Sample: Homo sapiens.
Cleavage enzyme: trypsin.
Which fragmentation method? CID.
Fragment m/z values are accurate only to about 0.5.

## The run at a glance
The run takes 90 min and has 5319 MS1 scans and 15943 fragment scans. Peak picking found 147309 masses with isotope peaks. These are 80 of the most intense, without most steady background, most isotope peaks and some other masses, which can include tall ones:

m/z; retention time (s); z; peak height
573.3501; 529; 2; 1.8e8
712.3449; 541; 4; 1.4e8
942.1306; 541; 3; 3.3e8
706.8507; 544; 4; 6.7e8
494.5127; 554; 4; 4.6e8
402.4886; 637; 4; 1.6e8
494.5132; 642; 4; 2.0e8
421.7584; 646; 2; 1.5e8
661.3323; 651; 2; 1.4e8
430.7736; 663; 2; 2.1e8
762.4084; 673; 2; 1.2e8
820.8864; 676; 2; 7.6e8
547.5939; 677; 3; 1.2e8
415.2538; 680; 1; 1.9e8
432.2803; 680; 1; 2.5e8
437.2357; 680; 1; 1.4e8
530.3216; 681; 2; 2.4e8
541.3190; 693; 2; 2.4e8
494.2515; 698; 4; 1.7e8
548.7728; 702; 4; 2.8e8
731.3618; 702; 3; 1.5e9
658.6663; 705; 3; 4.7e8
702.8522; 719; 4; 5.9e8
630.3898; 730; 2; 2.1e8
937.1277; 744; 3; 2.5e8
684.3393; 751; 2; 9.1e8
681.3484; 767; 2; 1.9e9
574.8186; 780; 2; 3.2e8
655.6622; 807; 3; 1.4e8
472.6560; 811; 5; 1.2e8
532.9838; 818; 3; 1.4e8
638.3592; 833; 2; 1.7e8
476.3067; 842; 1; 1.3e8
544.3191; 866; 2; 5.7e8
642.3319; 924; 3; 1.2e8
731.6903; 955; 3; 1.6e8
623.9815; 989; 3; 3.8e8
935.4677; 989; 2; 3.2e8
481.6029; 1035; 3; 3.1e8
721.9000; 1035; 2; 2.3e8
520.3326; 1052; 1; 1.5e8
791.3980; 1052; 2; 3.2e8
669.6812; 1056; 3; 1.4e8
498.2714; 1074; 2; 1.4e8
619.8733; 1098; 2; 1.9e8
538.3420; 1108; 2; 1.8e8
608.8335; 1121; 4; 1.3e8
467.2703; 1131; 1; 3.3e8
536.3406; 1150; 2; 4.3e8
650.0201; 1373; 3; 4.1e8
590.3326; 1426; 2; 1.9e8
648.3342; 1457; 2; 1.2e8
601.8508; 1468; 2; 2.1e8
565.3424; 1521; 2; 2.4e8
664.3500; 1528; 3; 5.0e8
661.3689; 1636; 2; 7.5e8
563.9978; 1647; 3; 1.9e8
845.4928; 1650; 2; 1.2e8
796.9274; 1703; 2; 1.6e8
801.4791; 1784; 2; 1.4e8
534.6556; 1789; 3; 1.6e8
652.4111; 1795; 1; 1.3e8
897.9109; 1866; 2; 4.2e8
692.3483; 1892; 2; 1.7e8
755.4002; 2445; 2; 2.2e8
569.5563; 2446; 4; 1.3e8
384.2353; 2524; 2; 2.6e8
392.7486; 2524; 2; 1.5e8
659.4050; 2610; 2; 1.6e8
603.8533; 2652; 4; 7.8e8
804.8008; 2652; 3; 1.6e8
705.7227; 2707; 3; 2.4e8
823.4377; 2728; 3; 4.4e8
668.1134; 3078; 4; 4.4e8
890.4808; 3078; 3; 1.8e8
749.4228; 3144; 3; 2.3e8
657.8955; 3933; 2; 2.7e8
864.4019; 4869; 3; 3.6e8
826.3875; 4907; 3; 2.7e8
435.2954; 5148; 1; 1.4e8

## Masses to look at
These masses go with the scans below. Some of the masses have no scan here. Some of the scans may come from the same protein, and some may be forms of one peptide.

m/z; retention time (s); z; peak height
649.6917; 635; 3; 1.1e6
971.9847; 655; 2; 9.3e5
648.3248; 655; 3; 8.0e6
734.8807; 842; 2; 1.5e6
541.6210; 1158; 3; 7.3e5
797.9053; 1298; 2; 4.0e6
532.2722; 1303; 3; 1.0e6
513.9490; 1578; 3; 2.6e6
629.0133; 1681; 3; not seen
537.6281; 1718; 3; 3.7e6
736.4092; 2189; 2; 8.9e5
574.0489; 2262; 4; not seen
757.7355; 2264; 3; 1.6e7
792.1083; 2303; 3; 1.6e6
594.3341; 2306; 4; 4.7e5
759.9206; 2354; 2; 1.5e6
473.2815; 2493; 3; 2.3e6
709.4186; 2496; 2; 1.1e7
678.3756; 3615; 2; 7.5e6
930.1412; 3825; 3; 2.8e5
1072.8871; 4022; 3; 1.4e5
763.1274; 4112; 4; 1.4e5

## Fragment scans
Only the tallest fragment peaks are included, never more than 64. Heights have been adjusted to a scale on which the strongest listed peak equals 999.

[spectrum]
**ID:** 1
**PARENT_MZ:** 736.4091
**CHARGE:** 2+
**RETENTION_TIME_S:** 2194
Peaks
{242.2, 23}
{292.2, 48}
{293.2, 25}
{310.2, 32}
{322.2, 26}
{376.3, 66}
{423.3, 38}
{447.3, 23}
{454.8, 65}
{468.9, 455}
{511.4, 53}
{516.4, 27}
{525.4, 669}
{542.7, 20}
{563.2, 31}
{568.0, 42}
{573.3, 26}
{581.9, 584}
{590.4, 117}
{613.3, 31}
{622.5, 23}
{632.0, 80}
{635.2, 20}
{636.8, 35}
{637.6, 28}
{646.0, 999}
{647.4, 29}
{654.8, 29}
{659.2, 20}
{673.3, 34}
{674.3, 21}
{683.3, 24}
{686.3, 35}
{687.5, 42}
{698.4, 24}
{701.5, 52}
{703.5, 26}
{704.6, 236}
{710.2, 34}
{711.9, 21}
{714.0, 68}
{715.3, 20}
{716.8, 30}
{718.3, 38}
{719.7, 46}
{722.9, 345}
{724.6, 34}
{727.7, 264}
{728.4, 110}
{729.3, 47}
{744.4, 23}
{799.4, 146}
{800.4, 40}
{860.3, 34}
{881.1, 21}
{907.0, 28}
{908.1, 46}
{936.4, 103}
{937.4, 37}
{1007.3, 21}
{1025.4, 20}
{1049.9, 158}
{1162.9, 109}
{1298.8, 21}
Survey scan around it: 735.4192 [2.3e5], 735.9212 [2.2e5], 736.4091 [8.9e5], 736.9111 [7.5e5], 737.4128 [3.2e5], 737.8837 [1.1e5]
Fragment assignments: [(310.2, "y2"), (423.3, "y3"), (673.3, "y5"), (744.4, "y6"), (613.3, "b4"), (799.4, "b6"), (936.4, "b7"), (468.9, "b7^2"), (1049.9, "b8"), (525.4, "b8^2"), (1162.9, "b9"), (581.9, "b9^2"), (646.0, "b10^2"), (292.2, "y2-H2O"), (727.7, "parent-H2O^2"), (800.4, "b6 M+1"), (937.4, "b7 M+1")]
Proposed peptide: (+229.16)-VAVNDAHLLQY [99%]
Source protein: Galectin-3 (LGALS3, P17931)

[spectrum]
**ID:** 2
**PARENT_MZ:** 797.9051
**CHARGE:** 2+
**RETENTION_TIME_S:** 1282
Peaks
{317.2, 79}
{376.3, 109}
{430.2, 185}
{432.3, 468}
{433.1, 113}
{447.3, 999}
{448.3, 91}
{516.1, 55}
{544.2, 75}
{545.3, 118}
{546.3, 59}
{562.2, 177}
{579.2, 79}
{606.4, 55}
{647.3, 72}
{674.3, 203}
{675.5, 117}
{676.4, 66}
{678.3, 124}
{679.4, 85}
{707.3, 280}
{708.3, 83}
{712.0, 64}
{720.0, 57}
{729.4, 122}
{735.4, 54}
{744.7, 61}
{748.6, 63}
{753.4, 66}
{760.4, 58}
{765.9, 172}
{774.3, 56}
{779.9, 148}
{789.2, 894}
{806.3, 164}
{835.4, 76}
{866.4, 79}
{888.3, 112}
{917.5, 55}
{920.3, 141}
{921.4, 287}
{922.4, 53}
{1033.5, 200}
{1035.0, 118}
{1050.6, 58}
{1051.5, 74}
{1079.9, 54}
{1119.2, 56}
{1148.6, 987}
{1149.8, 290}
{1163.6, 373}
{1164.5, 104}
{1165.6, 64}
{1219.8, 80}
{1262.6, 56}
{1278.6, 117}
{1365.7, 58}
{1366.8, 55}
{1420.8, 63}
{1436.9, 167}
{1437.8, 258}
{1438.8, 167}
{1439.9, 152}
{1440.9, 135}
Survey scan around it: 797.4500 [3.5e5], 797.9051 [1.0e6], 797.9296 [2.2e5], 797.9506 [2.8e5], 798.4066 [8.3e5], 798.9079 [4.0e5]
Fragment assignments: [(447.3, "y4"), (562.2, "y5"), (888.3, "y8"), (1163.6, "y10"), (1278.6, "y11"), (317.2, "b1"), (432.3, "b2"), (579.2, "b3"), (707.3, "b4"), (806.3, "b5"), (1033.5, "b7"), (1148.6, "b8"), (1262.6, "b9"), (430.2, "y4-NH3"), (544.2, "y5-H2O"), (545.3, "y5-NH3"), (433.1, "b2 M+1"), (448.3, "y4 M+1"), (708.3, "b4 M+1"), (1149.8, "b8 M+1"), (1164.5, "y10 M+1")]
Proposed peptide: (+229.16)-SDFQVNLN(+0.98)NASR [98%]
Source protein: Catenin delta-1 (CTNND1, O60716)

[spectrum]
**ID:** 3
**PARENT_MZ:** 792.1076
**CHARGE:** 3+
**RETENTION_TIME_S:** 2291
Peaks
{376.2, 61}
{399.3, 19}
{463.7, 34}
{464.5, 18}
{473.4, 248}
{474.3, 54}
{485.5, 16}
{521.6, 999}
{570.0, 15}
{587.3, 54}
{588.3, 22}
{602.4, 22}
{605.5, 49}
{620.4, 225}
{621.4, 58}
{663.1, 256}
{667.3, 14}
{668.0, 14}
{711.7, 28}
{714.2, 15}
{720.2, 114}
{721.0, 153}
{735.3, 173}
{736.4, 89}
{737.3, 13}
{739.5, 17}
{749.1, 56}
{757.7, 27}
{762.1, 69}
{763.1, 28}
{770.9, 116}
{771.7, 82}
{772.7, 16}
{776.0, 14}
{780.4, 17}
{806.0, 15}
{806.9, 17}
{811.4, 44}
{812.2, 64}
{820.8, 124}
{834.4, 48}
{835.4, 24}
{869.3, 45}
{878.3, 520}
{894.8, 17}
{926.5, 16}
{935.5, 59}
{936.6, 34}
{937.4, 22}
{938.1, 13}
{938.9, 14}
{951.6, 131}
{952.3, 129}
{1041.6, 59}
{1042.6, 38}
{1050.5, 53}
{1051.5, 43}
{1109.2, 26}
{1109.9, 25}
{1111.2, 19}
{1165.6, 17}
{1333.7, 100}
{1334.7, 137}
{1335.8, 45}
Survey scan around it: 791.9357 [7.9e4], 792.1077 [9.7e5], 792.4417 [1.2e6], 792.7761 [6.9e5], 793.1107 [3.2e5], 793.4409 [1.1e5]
Fragment assignments: [(376.2, "y1"), (473.4, "y2"), (620.4, "y3"), (735.3, "y4"), (834.4, "y5"), (935.5, "y6"), (1050.5, "y7"), (1165.6, "y8"), (1333.7, "y10"), (587.3, "b1"), (463.7, "b4^2"), (1041.6, "b5"), (521.6, "b5^2"), (605.5, "b7^2"), (663.1, "b8^2"), (720.2, "b9^2"), (770.9, "b10^2"), (820.8, "b11^2"), (878.3, "b12^2"), (951.6, "b13^2"), (602.4, "y3-H2O"), (811.4, "b11-H2O^2"), (474.3, "y2 M+1"), (588.3, "b1 M+1"), (621.4, "y3 M+1"), (736.4, "y4 M+1"), (835.4, "y5 M+1"), (936.6, "y6 M+1"), (1042.6, "b5 M+1"), (1051.5, "y7 M+1")]
Proposed peptide: (+229.16)-K(+229.16)PIEDPAN(+0.98)DTVDFPK(+229.16) [98%]
Source protein: Catenin delta-1 (CTNND1, O60716)

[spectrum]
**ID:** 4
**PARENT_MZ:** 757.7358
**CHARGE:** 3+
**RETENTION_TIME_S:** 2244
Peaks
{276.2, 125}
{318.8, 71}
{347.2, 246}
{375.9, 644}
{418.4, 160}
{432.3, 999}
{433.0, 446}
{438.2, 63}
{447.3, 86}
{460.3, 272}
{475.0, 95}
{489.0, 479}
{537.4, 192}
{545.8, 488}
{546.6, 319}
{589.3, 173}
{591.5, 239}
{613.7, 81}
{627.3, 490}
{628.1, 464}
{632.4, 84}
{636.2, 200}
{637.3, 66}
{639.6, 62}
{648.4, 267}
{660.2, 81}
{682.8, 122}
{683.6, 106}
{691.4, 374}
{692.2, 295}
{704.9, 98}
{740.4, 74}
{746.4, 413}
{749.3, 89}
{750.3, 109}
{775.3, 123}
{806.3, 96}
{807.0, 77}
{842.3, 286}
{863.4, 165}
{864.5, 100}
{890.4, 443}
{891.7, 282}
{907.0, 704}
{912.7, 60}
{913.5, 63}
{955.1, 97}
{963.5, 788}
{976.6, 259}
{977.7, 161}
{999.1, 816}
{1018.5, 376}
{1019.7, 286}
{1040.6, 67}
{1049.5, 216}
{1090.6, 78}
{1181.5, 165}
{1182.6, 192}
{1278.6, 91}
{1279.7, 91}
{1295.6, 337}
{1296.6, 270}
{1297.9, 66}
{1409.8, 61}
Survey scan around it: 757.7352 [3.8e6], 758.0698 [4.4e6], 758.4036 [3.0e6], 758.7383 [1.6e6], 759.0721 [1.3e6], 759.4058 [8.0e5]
Fragment assignments: [(276.2, "y2"), (347.2, "y3"), (460.3, "y4"), (589.3, "y5"), (660.2, "y6"), (775.3, "y7"), (890.4, "y8"), (1018.5, "y9"), (1181.5, "y10"), (591.5, "y10^2"), (1295.6, "y11"), (648.4, "y11^2"), (704.9, "y12^2"), (438.2, "b2"), (537.4, "b3"), (318.8, "b4^2"), (750.3, "b5"), (375.9, "b5^2"), (863.4, "b6"), (432.3, "b6^2"), (976.6, "b7"), (489.0, "b7^2"), (1090.6, "b8"), (545.8, "b8^2"), (627.3, "b9^2"), (691.4, "b10^2"), (749.3, "b11^2"), (806.3, "b12^2"), (842.3, "b13^2"), (907.0, "b14^2"), (1049.5, "b17^2"), (682.8, "b10-NH3^2 or b10-H2O^2"), (864.5, "b6 M+1"), (977.7, "b7 M+1"), (1296.6, "y11 M+1")]
Proposed peptide: (+229.16)-HAVVNLINYQDDAELATR [99%]
Source protein: Catenin beta-1 (CTNNB1, P35222)

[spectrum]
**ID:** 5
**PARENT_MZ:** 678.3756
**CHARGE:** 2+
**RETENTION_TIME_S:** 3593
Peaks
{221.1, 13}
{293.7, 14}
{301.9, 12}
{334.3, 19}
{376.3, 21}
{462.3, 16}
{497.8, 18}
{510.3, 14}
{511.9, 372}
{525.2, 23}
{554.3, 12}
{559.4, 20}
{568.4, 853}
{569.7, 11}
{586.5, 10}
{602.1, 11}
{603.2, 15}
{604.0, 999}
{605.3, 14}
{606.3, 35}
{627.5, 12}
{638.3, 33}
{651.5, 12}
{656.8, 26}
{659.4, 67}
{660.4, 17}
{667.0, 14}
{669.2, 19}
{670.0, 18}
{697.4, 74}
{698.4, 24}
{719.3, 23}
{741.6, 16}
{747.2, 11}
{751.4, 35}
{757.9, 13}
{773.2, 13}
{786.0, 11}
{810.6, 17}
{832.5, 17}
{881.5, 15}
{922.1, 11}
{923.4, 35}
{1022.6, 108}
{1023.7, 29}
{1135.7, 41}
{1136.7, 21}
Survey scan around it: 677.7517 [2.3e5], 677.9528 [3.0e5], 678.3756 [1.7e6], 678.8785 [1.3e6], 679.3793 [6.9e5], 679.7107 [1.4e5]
Fragment assignments: [(221.1, "y2"), (659.4, "y6"), (697.4, "b4"), (923.4, "b6"), (1022.6, "b7"), (1135.7, "b8"), (660.4, "y6 M+1"), (698.4, "b4 M+1"), (1023.7, "b7 M+1"), (1136.7, "b8 M+1")]
Proposed peptide: (+229.16)-QPELPEVIAM [80%]
Source protein: Catenin delta-1 (CTNND1, O60716), if the peptide is right

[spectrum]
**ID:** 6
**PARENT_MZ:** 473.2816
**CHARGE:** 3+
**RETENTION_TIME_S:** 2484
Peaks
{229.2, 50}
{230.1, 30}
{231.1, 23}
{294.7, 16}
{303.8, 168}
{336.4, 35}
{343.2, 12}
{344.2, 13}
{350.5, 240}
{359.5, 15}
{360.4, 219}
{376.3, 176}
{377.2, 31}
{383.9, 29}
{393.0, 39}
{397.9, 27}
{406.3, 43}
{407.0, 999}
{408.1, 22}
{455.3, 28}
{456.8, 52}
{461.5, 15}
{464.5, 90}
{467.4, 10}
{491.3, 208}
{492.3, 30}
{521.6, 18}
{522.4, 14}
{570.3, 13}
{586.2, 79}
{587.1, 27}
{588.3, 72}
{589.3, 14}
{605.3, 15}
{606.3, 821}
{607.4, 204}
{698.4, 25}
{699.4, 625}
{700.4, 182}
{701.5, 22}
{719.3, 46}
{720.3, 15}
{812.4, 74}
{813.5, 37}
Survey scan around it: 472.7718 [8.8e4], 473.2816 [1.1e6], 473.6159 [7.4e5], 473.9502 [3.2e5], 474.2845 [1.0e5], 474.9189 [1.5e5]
Fragment assignments: [(376.3, "y1"), (491.3, "y2"), (606.3, "y3"), (303.8, "y3^2"), (719.3, "y4"), (360.4, "y4^2"), (343.2, "b1"), (586.2, "b3"), (699.4, "b4"), (350.5, "b4^2"), (812.4, "b5"), (407.0, "b5^2"), (464.5, "b6^2"), (588.3, "y3-H2O"), (397.9, "b5-H2O^2"), (455.3, "b6-H2O^2"), (377.2, "y1 M+1"), (492.3, "y2 M+1"), (587.1, "b3 M+1"), (589.3, "y3-H2O M+1"), (607.4, "y3 M+1"), (700.4, "b4 M+1"), (720.3, "y4 M+1"), (813.5, "b5 M+1")]
Proposed peptide: (+229.16)-IQDLIDDK(+229.16) [99%]
Source protein: Pachytene checkpoint protein 2 homolog (TRIP13, Q15645)

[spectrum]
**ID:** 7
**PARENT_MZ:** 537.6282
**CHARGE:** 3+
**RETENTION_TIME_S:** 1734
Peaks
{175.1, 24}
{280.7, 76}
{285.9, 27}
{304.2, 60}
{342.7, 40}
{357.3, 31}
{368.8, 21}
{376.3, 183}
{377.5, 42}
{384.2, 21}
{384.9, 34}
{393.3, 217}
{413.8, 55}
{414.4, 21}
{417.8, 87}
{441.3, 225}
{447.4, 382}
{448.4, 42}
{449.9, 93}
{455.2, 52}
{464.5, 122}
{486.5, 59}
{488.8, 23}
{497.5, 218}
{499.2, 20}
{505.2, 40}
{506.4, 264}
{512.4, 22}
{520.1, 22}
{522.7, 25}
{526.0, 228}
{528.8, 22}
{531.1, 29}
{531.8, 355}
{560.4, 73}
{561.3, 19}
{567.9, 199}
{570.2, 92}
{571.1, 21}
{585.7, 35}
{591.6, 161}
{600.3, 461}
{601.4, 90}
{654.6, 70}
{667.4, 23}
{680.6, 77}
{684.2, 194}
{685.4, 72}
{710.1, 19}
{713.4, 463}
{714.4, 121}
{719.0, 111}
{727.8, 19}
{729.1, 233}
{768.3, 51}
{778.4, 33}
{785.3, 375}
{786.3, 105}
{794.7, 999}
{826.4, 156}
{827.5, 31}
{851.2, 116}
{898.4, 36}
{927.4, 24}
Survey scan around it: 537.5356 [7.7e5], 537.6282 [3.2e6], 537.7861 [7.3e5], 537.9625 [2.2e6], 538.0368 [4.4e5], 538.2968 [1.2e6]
Fragment assignments: [(175.1, "y1"), (304.2, "y2"), (570.2, "y4"), (684.2, "y5"), (342.7, "y5^2"), (785.3, "y6"), (393.3, "y6^2"), (898.4, "y7"), (449.9, "y7^2"), (506.4, "y8^2"), (376.3, "y9^3"), (414.4, "b2"), (600.3, "b4"), (713.4, "b5"), (826.4, "b6"), (413.8, "b6^2"), (464.5, "b7^2"), (719.0, "b11^2"), (768.3, "y6-NH3"), (455.2, "b7-H2O^2"), (441.3, "y3 or y7-NH3^2"), (531.8, "parent-H2O^3"), (571.1, "y4 M+1"), (601.4, "b4 M+1"), (714.4, "b5 M+1"), (786.3, "y6 M+1"), (827.5, "b6 M+1")]
Proposed peptide: (+229.16)-AIADLLTNEHER [99%]
Source protein: Catenin delta-1 (CTNND1, O60716)

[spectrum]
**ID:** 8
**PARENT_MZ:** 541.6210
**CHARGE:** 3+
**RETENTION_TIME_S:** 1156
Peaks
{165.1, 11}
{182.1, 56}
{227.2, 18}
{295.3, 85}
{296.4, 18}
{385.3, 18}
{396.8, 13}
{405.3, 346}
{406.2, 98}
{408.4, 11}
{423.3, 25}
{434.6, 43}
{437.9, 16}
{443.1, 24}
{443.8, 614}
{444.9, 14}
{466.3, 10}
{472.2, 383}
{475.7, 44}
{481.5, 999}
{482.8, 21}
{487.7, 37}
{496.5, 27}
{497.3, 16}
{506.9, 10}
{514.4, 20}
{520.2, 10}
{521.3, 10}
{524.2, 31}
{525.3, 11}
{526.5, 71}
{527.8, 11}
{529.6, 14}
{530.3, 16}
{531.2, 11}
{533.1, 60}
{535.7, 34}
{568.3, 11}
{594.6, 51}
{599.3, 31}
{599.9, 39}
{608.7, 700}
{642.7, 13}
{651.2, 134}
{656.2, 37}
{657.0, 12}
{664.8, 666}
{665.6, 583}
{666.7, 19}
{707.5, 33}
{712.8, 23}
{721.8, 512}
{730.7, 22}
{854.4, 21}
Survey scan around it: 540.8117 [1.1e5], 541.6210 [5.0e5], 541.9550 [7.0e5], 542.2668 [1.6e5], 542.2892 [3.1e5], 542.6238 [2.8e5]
Fragment assignments: [(182.1, "y1"), (295.3, "y2"), (514.4, "b3"), (854.4, "b6"), (608.7, "b9^2"), (664.8, "b10^2"), (443.8, "b10^3"), (721.8, "b11^2"), (481.5, "b11^3"), (599.3, "b9-H2O^2"), (535.7, "parent-H2O^3")]
Proposed peptide: (+229.16)-LNGPQDHSHLLY [99%]
Source protein: Catenin delta-1 (CTNND1, O60716)

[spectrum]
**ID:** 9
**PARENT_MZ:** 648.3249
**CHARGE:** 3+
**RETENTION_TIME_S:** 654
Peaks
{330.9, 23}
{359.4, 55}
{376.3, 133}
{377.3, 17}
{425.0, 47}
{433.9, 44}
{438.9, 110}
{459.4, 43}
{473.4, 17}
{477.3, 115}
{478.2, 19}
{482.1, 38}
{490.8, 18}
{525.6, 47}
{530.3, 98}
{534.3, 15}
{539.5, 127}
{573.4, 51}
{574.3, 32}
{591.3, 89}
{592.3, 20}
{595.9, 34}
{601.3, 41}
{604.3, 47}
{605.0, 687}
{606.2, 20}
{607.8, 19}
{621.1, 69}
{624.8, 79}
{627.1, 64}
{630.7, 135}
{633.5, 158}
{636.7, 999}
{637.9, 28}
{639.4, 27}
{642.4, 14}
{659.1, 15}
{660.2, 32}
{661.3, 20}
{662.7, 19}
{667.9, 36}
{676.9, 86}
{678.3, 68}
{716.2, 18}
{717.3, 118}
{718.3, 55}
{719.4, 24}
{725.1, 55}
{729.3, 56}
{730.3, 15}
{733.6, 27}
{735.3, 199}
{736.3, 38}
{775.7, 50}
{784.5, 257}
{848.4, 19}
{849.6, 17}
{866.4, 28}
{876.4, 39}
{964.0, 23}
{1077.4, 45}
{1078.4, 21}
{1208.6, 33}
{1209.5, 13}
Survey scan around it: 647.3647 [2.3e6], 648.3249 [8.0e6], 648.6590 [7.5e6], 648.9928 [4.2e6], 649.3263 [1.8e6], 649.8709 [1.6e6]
Fragment assignments: [(376.3, "y1"), (477.3, "y2"), (591.3, "y3"), (678.3, "y4"), (735.3, "y5"), (866.4, "y6"), (433.9, "y6^2"), (601.3, "b3"), (729.3, "b4"), (876.4, "b5"), (438.9, "b5^2"), (1077.4, "b7"), (539.5, "b7^2"), (1208.6, "b8"), (605.0, "b8^2"), (633.5, "b9^2"), (676.9, "b10^2"), (784.5, "b12^2"), (717.3, "y5-H2O"), (530.3, "b7-H2O^2"), (377.3, "y1 M+1"), (478.2, "y2 M+1"), (592.3, "y3 M+1"), (730.3, "b4 M+1"), (736.3, "y5 M+1"), (1078.4, "b7 M+1"), (1209.5, "b8 M+1")]
Proposed peptide: (+229.16)-EEIQM(+15.99)SNMGSNTK(+229.16) [99%]
Source protein: Catenin delta-1 (CTNND1, O60716)

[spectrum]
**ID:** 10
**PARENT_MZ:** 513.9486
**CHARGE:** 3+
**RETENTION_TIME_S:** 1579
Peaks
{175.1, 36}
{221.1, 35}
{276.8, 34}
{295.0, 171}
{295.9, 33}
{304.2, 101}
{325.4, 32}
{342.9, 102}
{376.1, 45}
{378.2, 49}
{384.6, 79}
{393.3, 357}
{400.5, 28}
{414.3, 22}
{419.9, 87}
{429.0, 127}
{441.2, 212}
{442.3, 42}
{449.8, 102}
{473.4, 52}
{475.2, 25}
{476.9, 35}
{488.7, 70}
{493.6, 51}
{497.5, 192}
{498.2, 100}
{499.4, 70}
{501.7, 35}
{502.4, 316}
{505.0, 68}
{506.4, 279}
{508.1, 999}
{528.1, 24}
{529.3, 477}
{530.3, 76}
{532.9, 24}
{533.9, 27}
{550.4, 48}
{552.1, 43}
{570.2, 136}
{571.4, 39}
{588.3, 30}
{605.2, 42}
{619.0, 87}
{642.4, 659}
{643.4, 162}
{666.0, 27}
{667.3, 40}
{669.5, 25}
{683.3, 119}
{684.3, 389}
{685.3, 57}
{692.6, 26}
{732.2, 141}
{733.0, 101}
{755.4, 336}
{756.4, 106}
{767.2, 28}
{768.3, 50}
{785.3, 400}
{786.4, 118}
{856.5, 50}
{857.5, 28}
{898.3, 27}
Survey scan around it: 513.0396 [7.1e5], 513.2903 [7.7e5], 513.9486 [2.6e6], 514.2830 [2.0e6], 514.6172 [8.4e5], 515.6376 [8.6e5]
Compared with scan 7, this peptide measures about 71.04 Da lighter. The peaks in common include that scan's y4, y5, y5^2, y6, y6^2, y7, y7^2 and y8^2. Shifted by that mass, divided by the ion's charge: scan 7's b4 to 529.3 (b3 here), b5 to 642.4 (b4 here), b6 to 755.4 (b5 here), b6^2 to 378.2 (b5^2 here), b7^2 to 429.0 (b6^2 here).
Fragment assignments: [(175.1, "y1"), (304.2, "y2"), (441.2, "y3"), (221.1, "y3^2"), (570.2, "y4"), (684.3, "y5"), (342.9, "y5^2"), (785.3, "y6"), (393.3, "y6^2"), (898.3, "y7"), (449.8, "y7^2"), (506.4, "y8^2"), (414.3, "b2"), (529.3, "b3"), (642.4, "b4"), (755.4, "b5"), (378.2, "b5^2"), (856.5, "b6"), (429.0, "b6^2"), (619.0, "b9^2"), (683.3, "b10^2"), (497.5, "y8-H2O^2"), (419.9, "b6-H2O^2"), (508.1, "parent-H2O^3"), (442.3, "y3 M+1"), (530.3, "b3 M+1"), (571.4, "y4 M+1"), (643.4, "b4 M+1"), (685.3, "y5 M+1"), (756.4, "b5 M+1"), (786.4, "y6 M+1"), (857.5, "b6 M+1")]
Proposed peptide: (+229.16)-IADLLTNEHER [99%]
Source protein: Catenin delta-1 (CTNND1, O60716)

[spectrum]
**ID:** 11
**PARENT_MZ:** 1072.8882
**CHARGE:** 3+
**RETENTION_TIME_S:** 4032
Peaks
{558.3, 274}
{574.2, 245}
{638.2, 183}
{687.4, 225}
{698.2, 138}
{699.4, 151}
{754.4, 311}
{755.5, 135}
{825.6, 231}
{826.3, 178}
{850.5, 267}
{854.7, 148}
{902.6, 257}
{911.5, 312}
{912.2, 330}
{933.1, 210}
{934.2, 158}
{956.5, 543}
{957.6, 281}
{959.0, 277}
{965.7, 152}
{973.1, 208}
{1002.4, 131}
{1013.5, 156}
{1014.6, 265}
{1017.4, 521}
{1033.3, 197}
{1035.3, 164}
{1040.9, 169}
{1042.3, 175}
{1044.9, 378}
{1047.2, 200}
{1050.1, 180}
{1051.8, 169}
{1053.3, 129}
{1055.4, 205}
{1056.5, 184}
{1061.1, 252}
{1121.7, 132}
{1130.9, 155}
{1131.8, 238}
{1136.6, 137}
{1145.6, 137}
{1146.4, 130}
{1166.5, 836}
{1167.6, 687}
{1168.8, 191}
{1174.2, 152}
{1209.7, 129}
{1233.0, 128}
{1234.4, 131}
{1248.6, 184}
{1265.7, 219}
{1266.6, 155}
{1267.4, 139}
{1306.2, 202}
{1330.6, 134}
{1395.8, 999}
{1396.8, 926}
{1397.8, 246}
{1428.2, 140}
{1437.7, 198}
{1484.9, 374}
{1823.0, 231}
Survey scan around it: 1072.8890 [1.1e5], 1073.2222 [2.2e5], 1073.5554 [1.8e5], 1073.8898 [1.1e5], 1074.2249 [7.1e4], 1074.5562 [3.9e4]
Fragment assignments: [(574.2, "y5"), (687.4, "y6"), (850.5, "y7"), (965.7, "y8"), (1166.5, "y10"), (911.5, "y17^2"), (1130.9, "y22^2"), (1330.6, "y26^2"), (558.3, "b3"), (754.4, "b5"), (825.6, "b6"), (956.5, "b7"), (1013.5, "b8"), (1395.8, "b12"), (933.1, "b17^2"), (1248.6, "y11-NH3"), (1017.4, "b19-H2O^2"), (1265.7, "y11 or b23^2"), (755.5, "b5 M+1"), (957.6, "b7 M+1"), (1167.6, "y10 M+1"), (1396.8, "b12 M+1")]
Proposed peptide: (+229.16)-TVQPVAMGPDGLPVDASSVSNN(+0.98)YIQTLGR [75%] / (+229.16)-TVQPVAMGPDGLPVDASSVSN(+0.98)NYIQTLGR [10%]
Source protein: Catenin delta-1 (CTNND1, O60716)

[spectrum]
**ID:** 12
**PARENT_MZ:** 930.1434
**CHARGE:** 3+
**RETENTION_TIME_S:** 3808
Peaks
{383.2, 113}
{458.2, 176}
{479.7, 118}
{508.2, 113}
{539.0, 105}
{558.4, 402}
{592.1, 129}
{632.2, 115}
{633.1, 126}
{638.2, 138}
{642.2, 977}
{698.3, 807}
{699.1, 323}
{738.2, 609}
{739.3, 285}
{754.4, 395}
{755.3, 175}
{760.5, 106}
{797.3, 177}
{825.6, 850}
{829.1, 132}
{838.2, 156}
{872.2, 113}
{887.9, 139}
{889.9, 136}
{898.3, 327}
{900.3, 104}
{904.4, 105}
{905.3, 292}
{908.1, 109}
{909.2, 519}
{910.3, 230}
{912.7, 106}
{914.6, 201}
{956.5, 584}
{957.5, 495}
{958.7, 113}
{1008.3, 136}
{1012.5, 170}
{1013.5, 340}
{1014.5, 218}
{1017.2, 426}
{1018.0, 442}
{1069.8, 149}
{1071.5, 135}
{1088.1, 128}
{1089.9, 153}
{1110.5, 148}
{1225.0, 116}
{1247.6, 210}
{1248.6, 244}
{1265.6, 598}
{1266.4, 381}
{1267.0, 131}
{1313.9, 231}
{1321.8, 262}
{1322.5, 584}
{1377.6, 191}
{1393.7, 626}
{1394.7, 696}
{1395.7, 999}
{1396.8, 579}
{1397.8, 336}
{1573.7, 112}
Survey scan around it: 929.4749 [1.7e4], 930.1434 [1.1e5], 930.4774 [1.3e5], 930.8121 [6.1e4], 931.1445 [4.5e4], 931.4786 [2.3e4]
Fragment assignments: [(738.2, "y6"), (1393.7, "y13"), (558.4, "b3"), (754.4, "b5"), (825.6, "b6"), (956.5, "b7"), (1013.5, "b8"), (1110.5, "b9"), (1395.7, "b12"), (698.3, "b12^2"), (889.9, "b16^2"), (1069.8, "b20^2"), (1321.8, "b24^2"), (1017.2, "b19-H2O^2"), (1265.6, "b23^2 or b11-NH3"), (739.3, "y6 M+1"), (755.3, "b5 M+1"), (1014.5, "b8 M+1"), (1396.8, "b12 M+1")]
Proposed peptide: (+229.16)-TVQPVAMGPDGLPVDASSVSNNYIQ [90%]
Source protein: Catenin delta-1 (CTNND1, O60716)

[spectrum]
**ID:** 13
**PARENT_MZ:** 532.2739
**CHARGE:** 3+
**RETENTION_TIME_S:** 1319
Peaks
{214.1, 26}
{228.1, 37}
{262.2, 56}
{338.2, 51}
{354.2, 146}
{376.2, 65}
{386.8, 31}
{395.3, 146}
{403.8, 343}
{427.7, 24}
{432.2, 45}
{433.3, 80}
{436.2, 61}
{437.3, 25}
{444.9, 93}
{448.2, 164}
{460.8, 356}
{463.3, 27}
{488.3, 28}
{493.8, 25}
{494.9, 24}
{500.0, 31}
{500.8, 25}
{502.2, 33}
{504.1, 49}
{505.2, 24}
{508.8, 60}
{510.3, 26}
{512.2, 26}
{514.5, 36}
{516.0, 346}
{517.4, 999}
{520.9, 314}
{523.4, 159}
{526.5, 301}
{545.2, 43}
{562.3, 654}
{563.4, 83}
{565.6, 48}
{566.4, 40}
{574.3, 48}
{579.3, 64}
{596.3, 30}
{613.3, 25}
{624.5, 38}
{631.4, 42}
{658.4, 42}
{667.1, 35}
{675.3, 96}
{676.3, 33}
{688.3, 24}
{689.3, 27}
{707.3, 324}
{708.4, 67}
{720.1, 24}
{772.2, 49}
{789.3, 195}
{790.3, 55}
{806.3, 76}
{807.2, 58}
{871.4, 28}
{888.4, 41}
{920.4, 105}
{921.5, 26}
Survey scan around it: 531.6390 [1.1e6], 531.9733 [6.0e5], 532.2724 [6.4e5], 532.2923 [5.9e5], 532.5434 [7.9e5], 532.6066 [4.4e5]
The same neutral mass as scan 2, in a different charge state. A modification may sit on another residue here, which would move the fragments between the two sites. The peaks in common include that scan's b2, b3, b4, b5, y5 and y8.
Fragment assignments: [(262.2, "y2"), (448.2, "y4"), (562.3, "y5"), (675.3, "y6"), (338.2, "y6^2"), (789.3, "y7"), (395.3, "y7^2"), (888.4, "y8"), (444.9, "y8^2"), (432.2, "b2"), (579.3, "b3"), (707.3, "b4"), (354.2, "b4^2"), (806.3, "b5"), (920.4, "b6"), (460.8, "b6^2"), (517.4, "b7^2"), (689.3, "b4-H2O"), (526.5, "parent-H2O^3"), (563.4, "y5 M+1"), (676.3, "y6 M+1"), (708.4, "b4 M+1"), (790.3, "y7 M+1"), (921.5, "b6 M+1")]
Proposed peptide: (+229.16)-SDFQVNLNN(+0.98)ASR [85%]
Source protein: Catenin delta-1 (CTNND1, O60716)

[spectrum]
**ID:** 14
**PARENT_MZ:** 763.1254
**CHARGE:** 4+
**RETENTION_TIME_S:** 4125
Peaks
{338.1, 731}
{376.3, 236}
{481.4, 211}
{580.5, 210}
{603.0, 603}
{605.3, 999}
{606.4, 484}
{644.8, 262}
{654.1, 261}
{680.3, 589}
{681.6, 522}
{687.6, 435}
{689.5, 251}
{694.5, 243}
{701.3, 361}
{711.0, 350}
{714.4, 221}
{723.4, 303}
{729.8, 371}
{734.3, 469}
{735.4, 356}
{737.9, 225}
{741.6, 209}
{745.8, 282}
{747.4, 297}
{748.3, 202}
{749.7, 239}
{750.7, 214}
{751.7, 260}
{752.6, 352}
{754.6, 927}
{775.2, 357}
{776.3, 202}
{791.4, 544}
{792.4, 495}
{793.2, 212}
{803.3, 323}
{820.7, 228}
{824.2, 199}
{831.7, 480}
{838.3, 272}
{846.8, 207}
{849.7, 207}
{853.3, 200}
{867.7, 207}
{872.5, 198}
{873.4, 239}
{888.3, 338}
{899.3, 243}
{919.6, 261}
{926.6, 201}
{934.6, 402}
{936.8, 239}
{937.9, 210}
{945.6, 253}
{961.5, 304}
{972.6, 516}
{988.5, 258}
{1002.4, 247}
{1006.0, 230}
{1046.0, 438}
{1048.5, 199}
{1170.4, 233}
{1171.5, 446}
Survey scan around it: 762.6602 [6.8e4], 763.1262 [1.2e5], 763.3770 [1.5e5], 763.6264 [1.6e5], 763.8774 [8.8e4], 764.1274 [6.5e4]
Fragment assignments: [(338.1, "y2"), (605.3, "y5"), (734.3, "y6"), (791.4, "y7"), (919.6, "y8"), (723.4, "y14^2"), (873.4, "y17^2"), (775.2, "b5"), (961.5, "b6"), (831.7, "b13^2"), (888.3, "b14^2"), (945.6, "b15^2"), (1002.4, "b16^2"), (747.4, "a5"), (606.4, "y5 M+1"), (776.3, "b5 M+1")]
Proposed peptide: (+229.16)-TEPM(+15.99)AWNETADLGLDIGAQGEPLGYR [90%]
Source protein: Catenin beta-1 (CTNNB1, P35222)

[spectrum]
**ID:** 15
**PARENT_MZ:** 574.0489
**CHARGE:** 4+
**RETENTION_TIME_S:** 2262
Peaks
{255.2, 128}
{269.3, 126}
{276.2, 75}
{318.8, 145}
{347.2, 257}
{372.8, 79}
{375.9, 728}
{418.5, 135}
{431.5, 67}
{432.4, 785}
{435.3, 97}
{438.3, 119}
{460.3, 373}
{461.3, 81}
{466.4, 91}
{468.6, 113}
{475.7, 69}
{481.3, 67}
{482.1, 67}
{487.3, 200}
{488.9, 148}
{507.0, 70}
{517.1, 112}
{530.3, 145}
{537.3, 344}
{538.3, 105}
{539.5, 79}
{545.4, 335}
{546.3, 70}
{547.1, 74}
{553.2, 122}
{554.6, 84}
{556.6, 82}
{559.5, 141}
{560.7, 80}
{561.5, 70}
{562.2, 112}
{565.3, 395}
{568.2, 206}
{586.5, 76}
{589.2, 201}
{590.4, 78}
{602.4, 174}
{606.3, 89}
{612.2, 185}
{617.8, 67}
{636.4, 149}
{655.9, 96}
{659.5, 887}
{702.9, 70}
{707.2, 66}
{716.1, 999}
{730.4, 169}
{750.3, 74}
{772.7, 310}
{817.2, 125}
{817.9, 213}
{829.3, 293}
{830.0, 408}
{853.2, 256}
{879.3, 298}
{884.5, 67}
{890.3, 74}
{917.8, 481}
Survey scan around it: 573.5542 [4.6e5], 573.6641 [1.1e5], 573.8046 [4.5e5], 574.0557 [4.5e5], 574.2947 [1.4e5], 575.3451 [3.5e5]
Fragment assignments: no ion series assigned
Proposed peptide: no peptide assigned

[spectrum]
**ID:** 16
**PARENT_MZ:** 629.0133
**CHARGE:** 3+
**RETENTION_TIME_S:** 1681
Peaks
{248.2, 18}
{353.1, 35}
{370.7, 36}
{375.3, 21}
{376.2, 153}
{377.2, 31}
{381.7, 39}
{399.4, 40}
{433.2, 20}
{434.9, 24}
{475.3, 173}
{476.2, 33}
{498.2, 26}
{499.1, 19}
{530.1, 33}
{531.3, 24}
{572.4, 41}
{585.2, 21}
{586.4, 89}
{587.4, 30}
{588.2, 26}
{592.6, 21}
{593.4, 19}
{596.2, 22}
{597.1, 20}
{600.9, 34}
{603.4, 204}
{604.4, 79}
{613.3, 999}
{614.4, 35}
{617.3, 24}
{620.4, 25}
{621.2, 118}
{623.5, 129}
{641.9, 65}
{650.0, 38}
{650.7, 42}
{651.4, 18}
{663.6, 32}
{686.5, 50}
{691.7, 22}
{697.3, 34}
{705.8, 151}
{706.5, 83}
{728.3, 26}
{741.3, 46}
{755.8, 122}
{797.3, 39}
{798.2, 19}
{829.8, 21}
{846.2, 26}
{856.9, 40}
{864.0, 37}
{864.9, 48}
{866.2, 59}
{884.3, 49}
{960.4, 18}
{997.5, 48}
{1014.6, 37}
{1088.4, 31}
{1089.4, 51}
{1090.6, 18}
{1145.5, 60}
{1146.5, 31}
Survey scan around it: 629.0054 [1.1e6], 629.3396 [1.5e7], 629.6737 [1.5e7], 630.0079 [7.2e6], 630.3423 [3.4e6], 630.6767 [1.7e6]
Fragment assignments: [(376.2, "y1"), (475.3, "y2"), (603.4, "y3"), (797.3, "y5"), (650.0, "y9^2"), (686.5, "b4"), (1088.4, "b7"), (1145.5, "b8"), (755.8, "b11^2"), (586.4, "y3-NH3"), (377.2, "y1 M+1"), (476.2, "y2 M+1"), (604.4, "y3 M+1"), (798.2, "y5 M+1"), (1146.5, "b8 M+1")]
Proposed peptide: (+229.16)-DLEVC(+57.02)LEGHQVK(+229.16) [99%]
Source protein: Liprin-beta-2 (PPFIBP2, Q8ND30)

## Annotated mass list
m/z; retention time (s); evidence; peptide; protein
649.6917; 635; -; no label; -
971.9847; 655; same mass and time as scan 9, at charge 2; (+229.16)-EEIQM(+15.99)SNMGSNTK(+229.16); CTNND1
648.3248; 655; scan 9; (+229.16)-EEIQM(+15.99)SNMGSNTK(+229.16); CTNND1
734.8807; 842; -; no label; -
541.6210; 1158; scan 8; (+229.16)-LNGPQDHSHLLY; CTNND1
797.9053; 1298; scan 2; (+229.16)-SDFQVNLN(+0.98)NASR; CTNND1
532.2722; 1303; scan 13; (+229.16)-SDFQVNLNN(+0.98)ASR; CTNND1
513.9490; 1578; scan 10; (+229.16)-IADLLTNEHER; CTNND1
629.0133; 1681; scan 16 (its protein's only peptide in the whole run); (+229.16)-DLEVC(+57.02)LEGHQVK(+229.16); PPFIBP2 (rests on one peptide)
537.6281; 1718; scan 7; (+229.16)-AIADLLTNEHER; CTNND1
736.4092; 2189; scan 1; (+229.16)-VAVNDAHLLQY; LGALS3
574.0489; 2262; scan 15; no label; -
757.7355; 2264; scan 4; (+229.16)-HAVVNLINYQDDAELATR; CTNNB1
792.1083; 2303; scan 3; (+229.16)-K(+229.16)PIEDPAN(+0.98)DTVDFPK(+229.16); CTNND1
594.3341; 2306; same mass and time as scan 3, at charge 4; (+229.16)-K(+229.16)PIEDPAN(+0.98)DTVDFPK(+229.16); CTNND1
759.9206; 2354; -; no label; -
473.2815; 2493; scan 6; (+229.16)-IQDLIDDK(+229.16); TRIP13
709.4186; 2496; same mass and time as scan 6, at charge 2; (+229.16)-IQDLIDDK(+229.16); TRIP13
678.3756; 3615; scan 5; (+229.16)-QPELPEVIAM (uncertain); CTNND1, if the peptide is right
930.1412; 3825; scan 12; (+229.16)-TVQPVAMGPDGLPVDASSVSNNYIQ; CTNND1
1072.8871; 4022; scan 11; (+229.16)-TVQPVAMGPDGLPVDASSVSNN(+0.98)YIQTLGR (site uncertain); CTNND1
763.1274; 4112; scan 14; (+229.16)-TEPM(+15.99)AWNETADLGLDIGAQGEPLGYR; CTNNB1

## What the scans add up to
- Scans 2, 3, 7, 8, 9, 10, 11, 12 and 13: 8 peptides of Catenin delta-1 (CTNND1, O60716). These scans cover residues 85-96, 152-180, 634-648, 714-725, 847-858 and 886-898 of its 968 residues. Scan 5 may belong here too.
- Scans 4 and 14: 2 peptides of Catenin beta-1 (CTNNB1, P35222). These scans cover residues 134-151 and 685-710 of its 781 residues.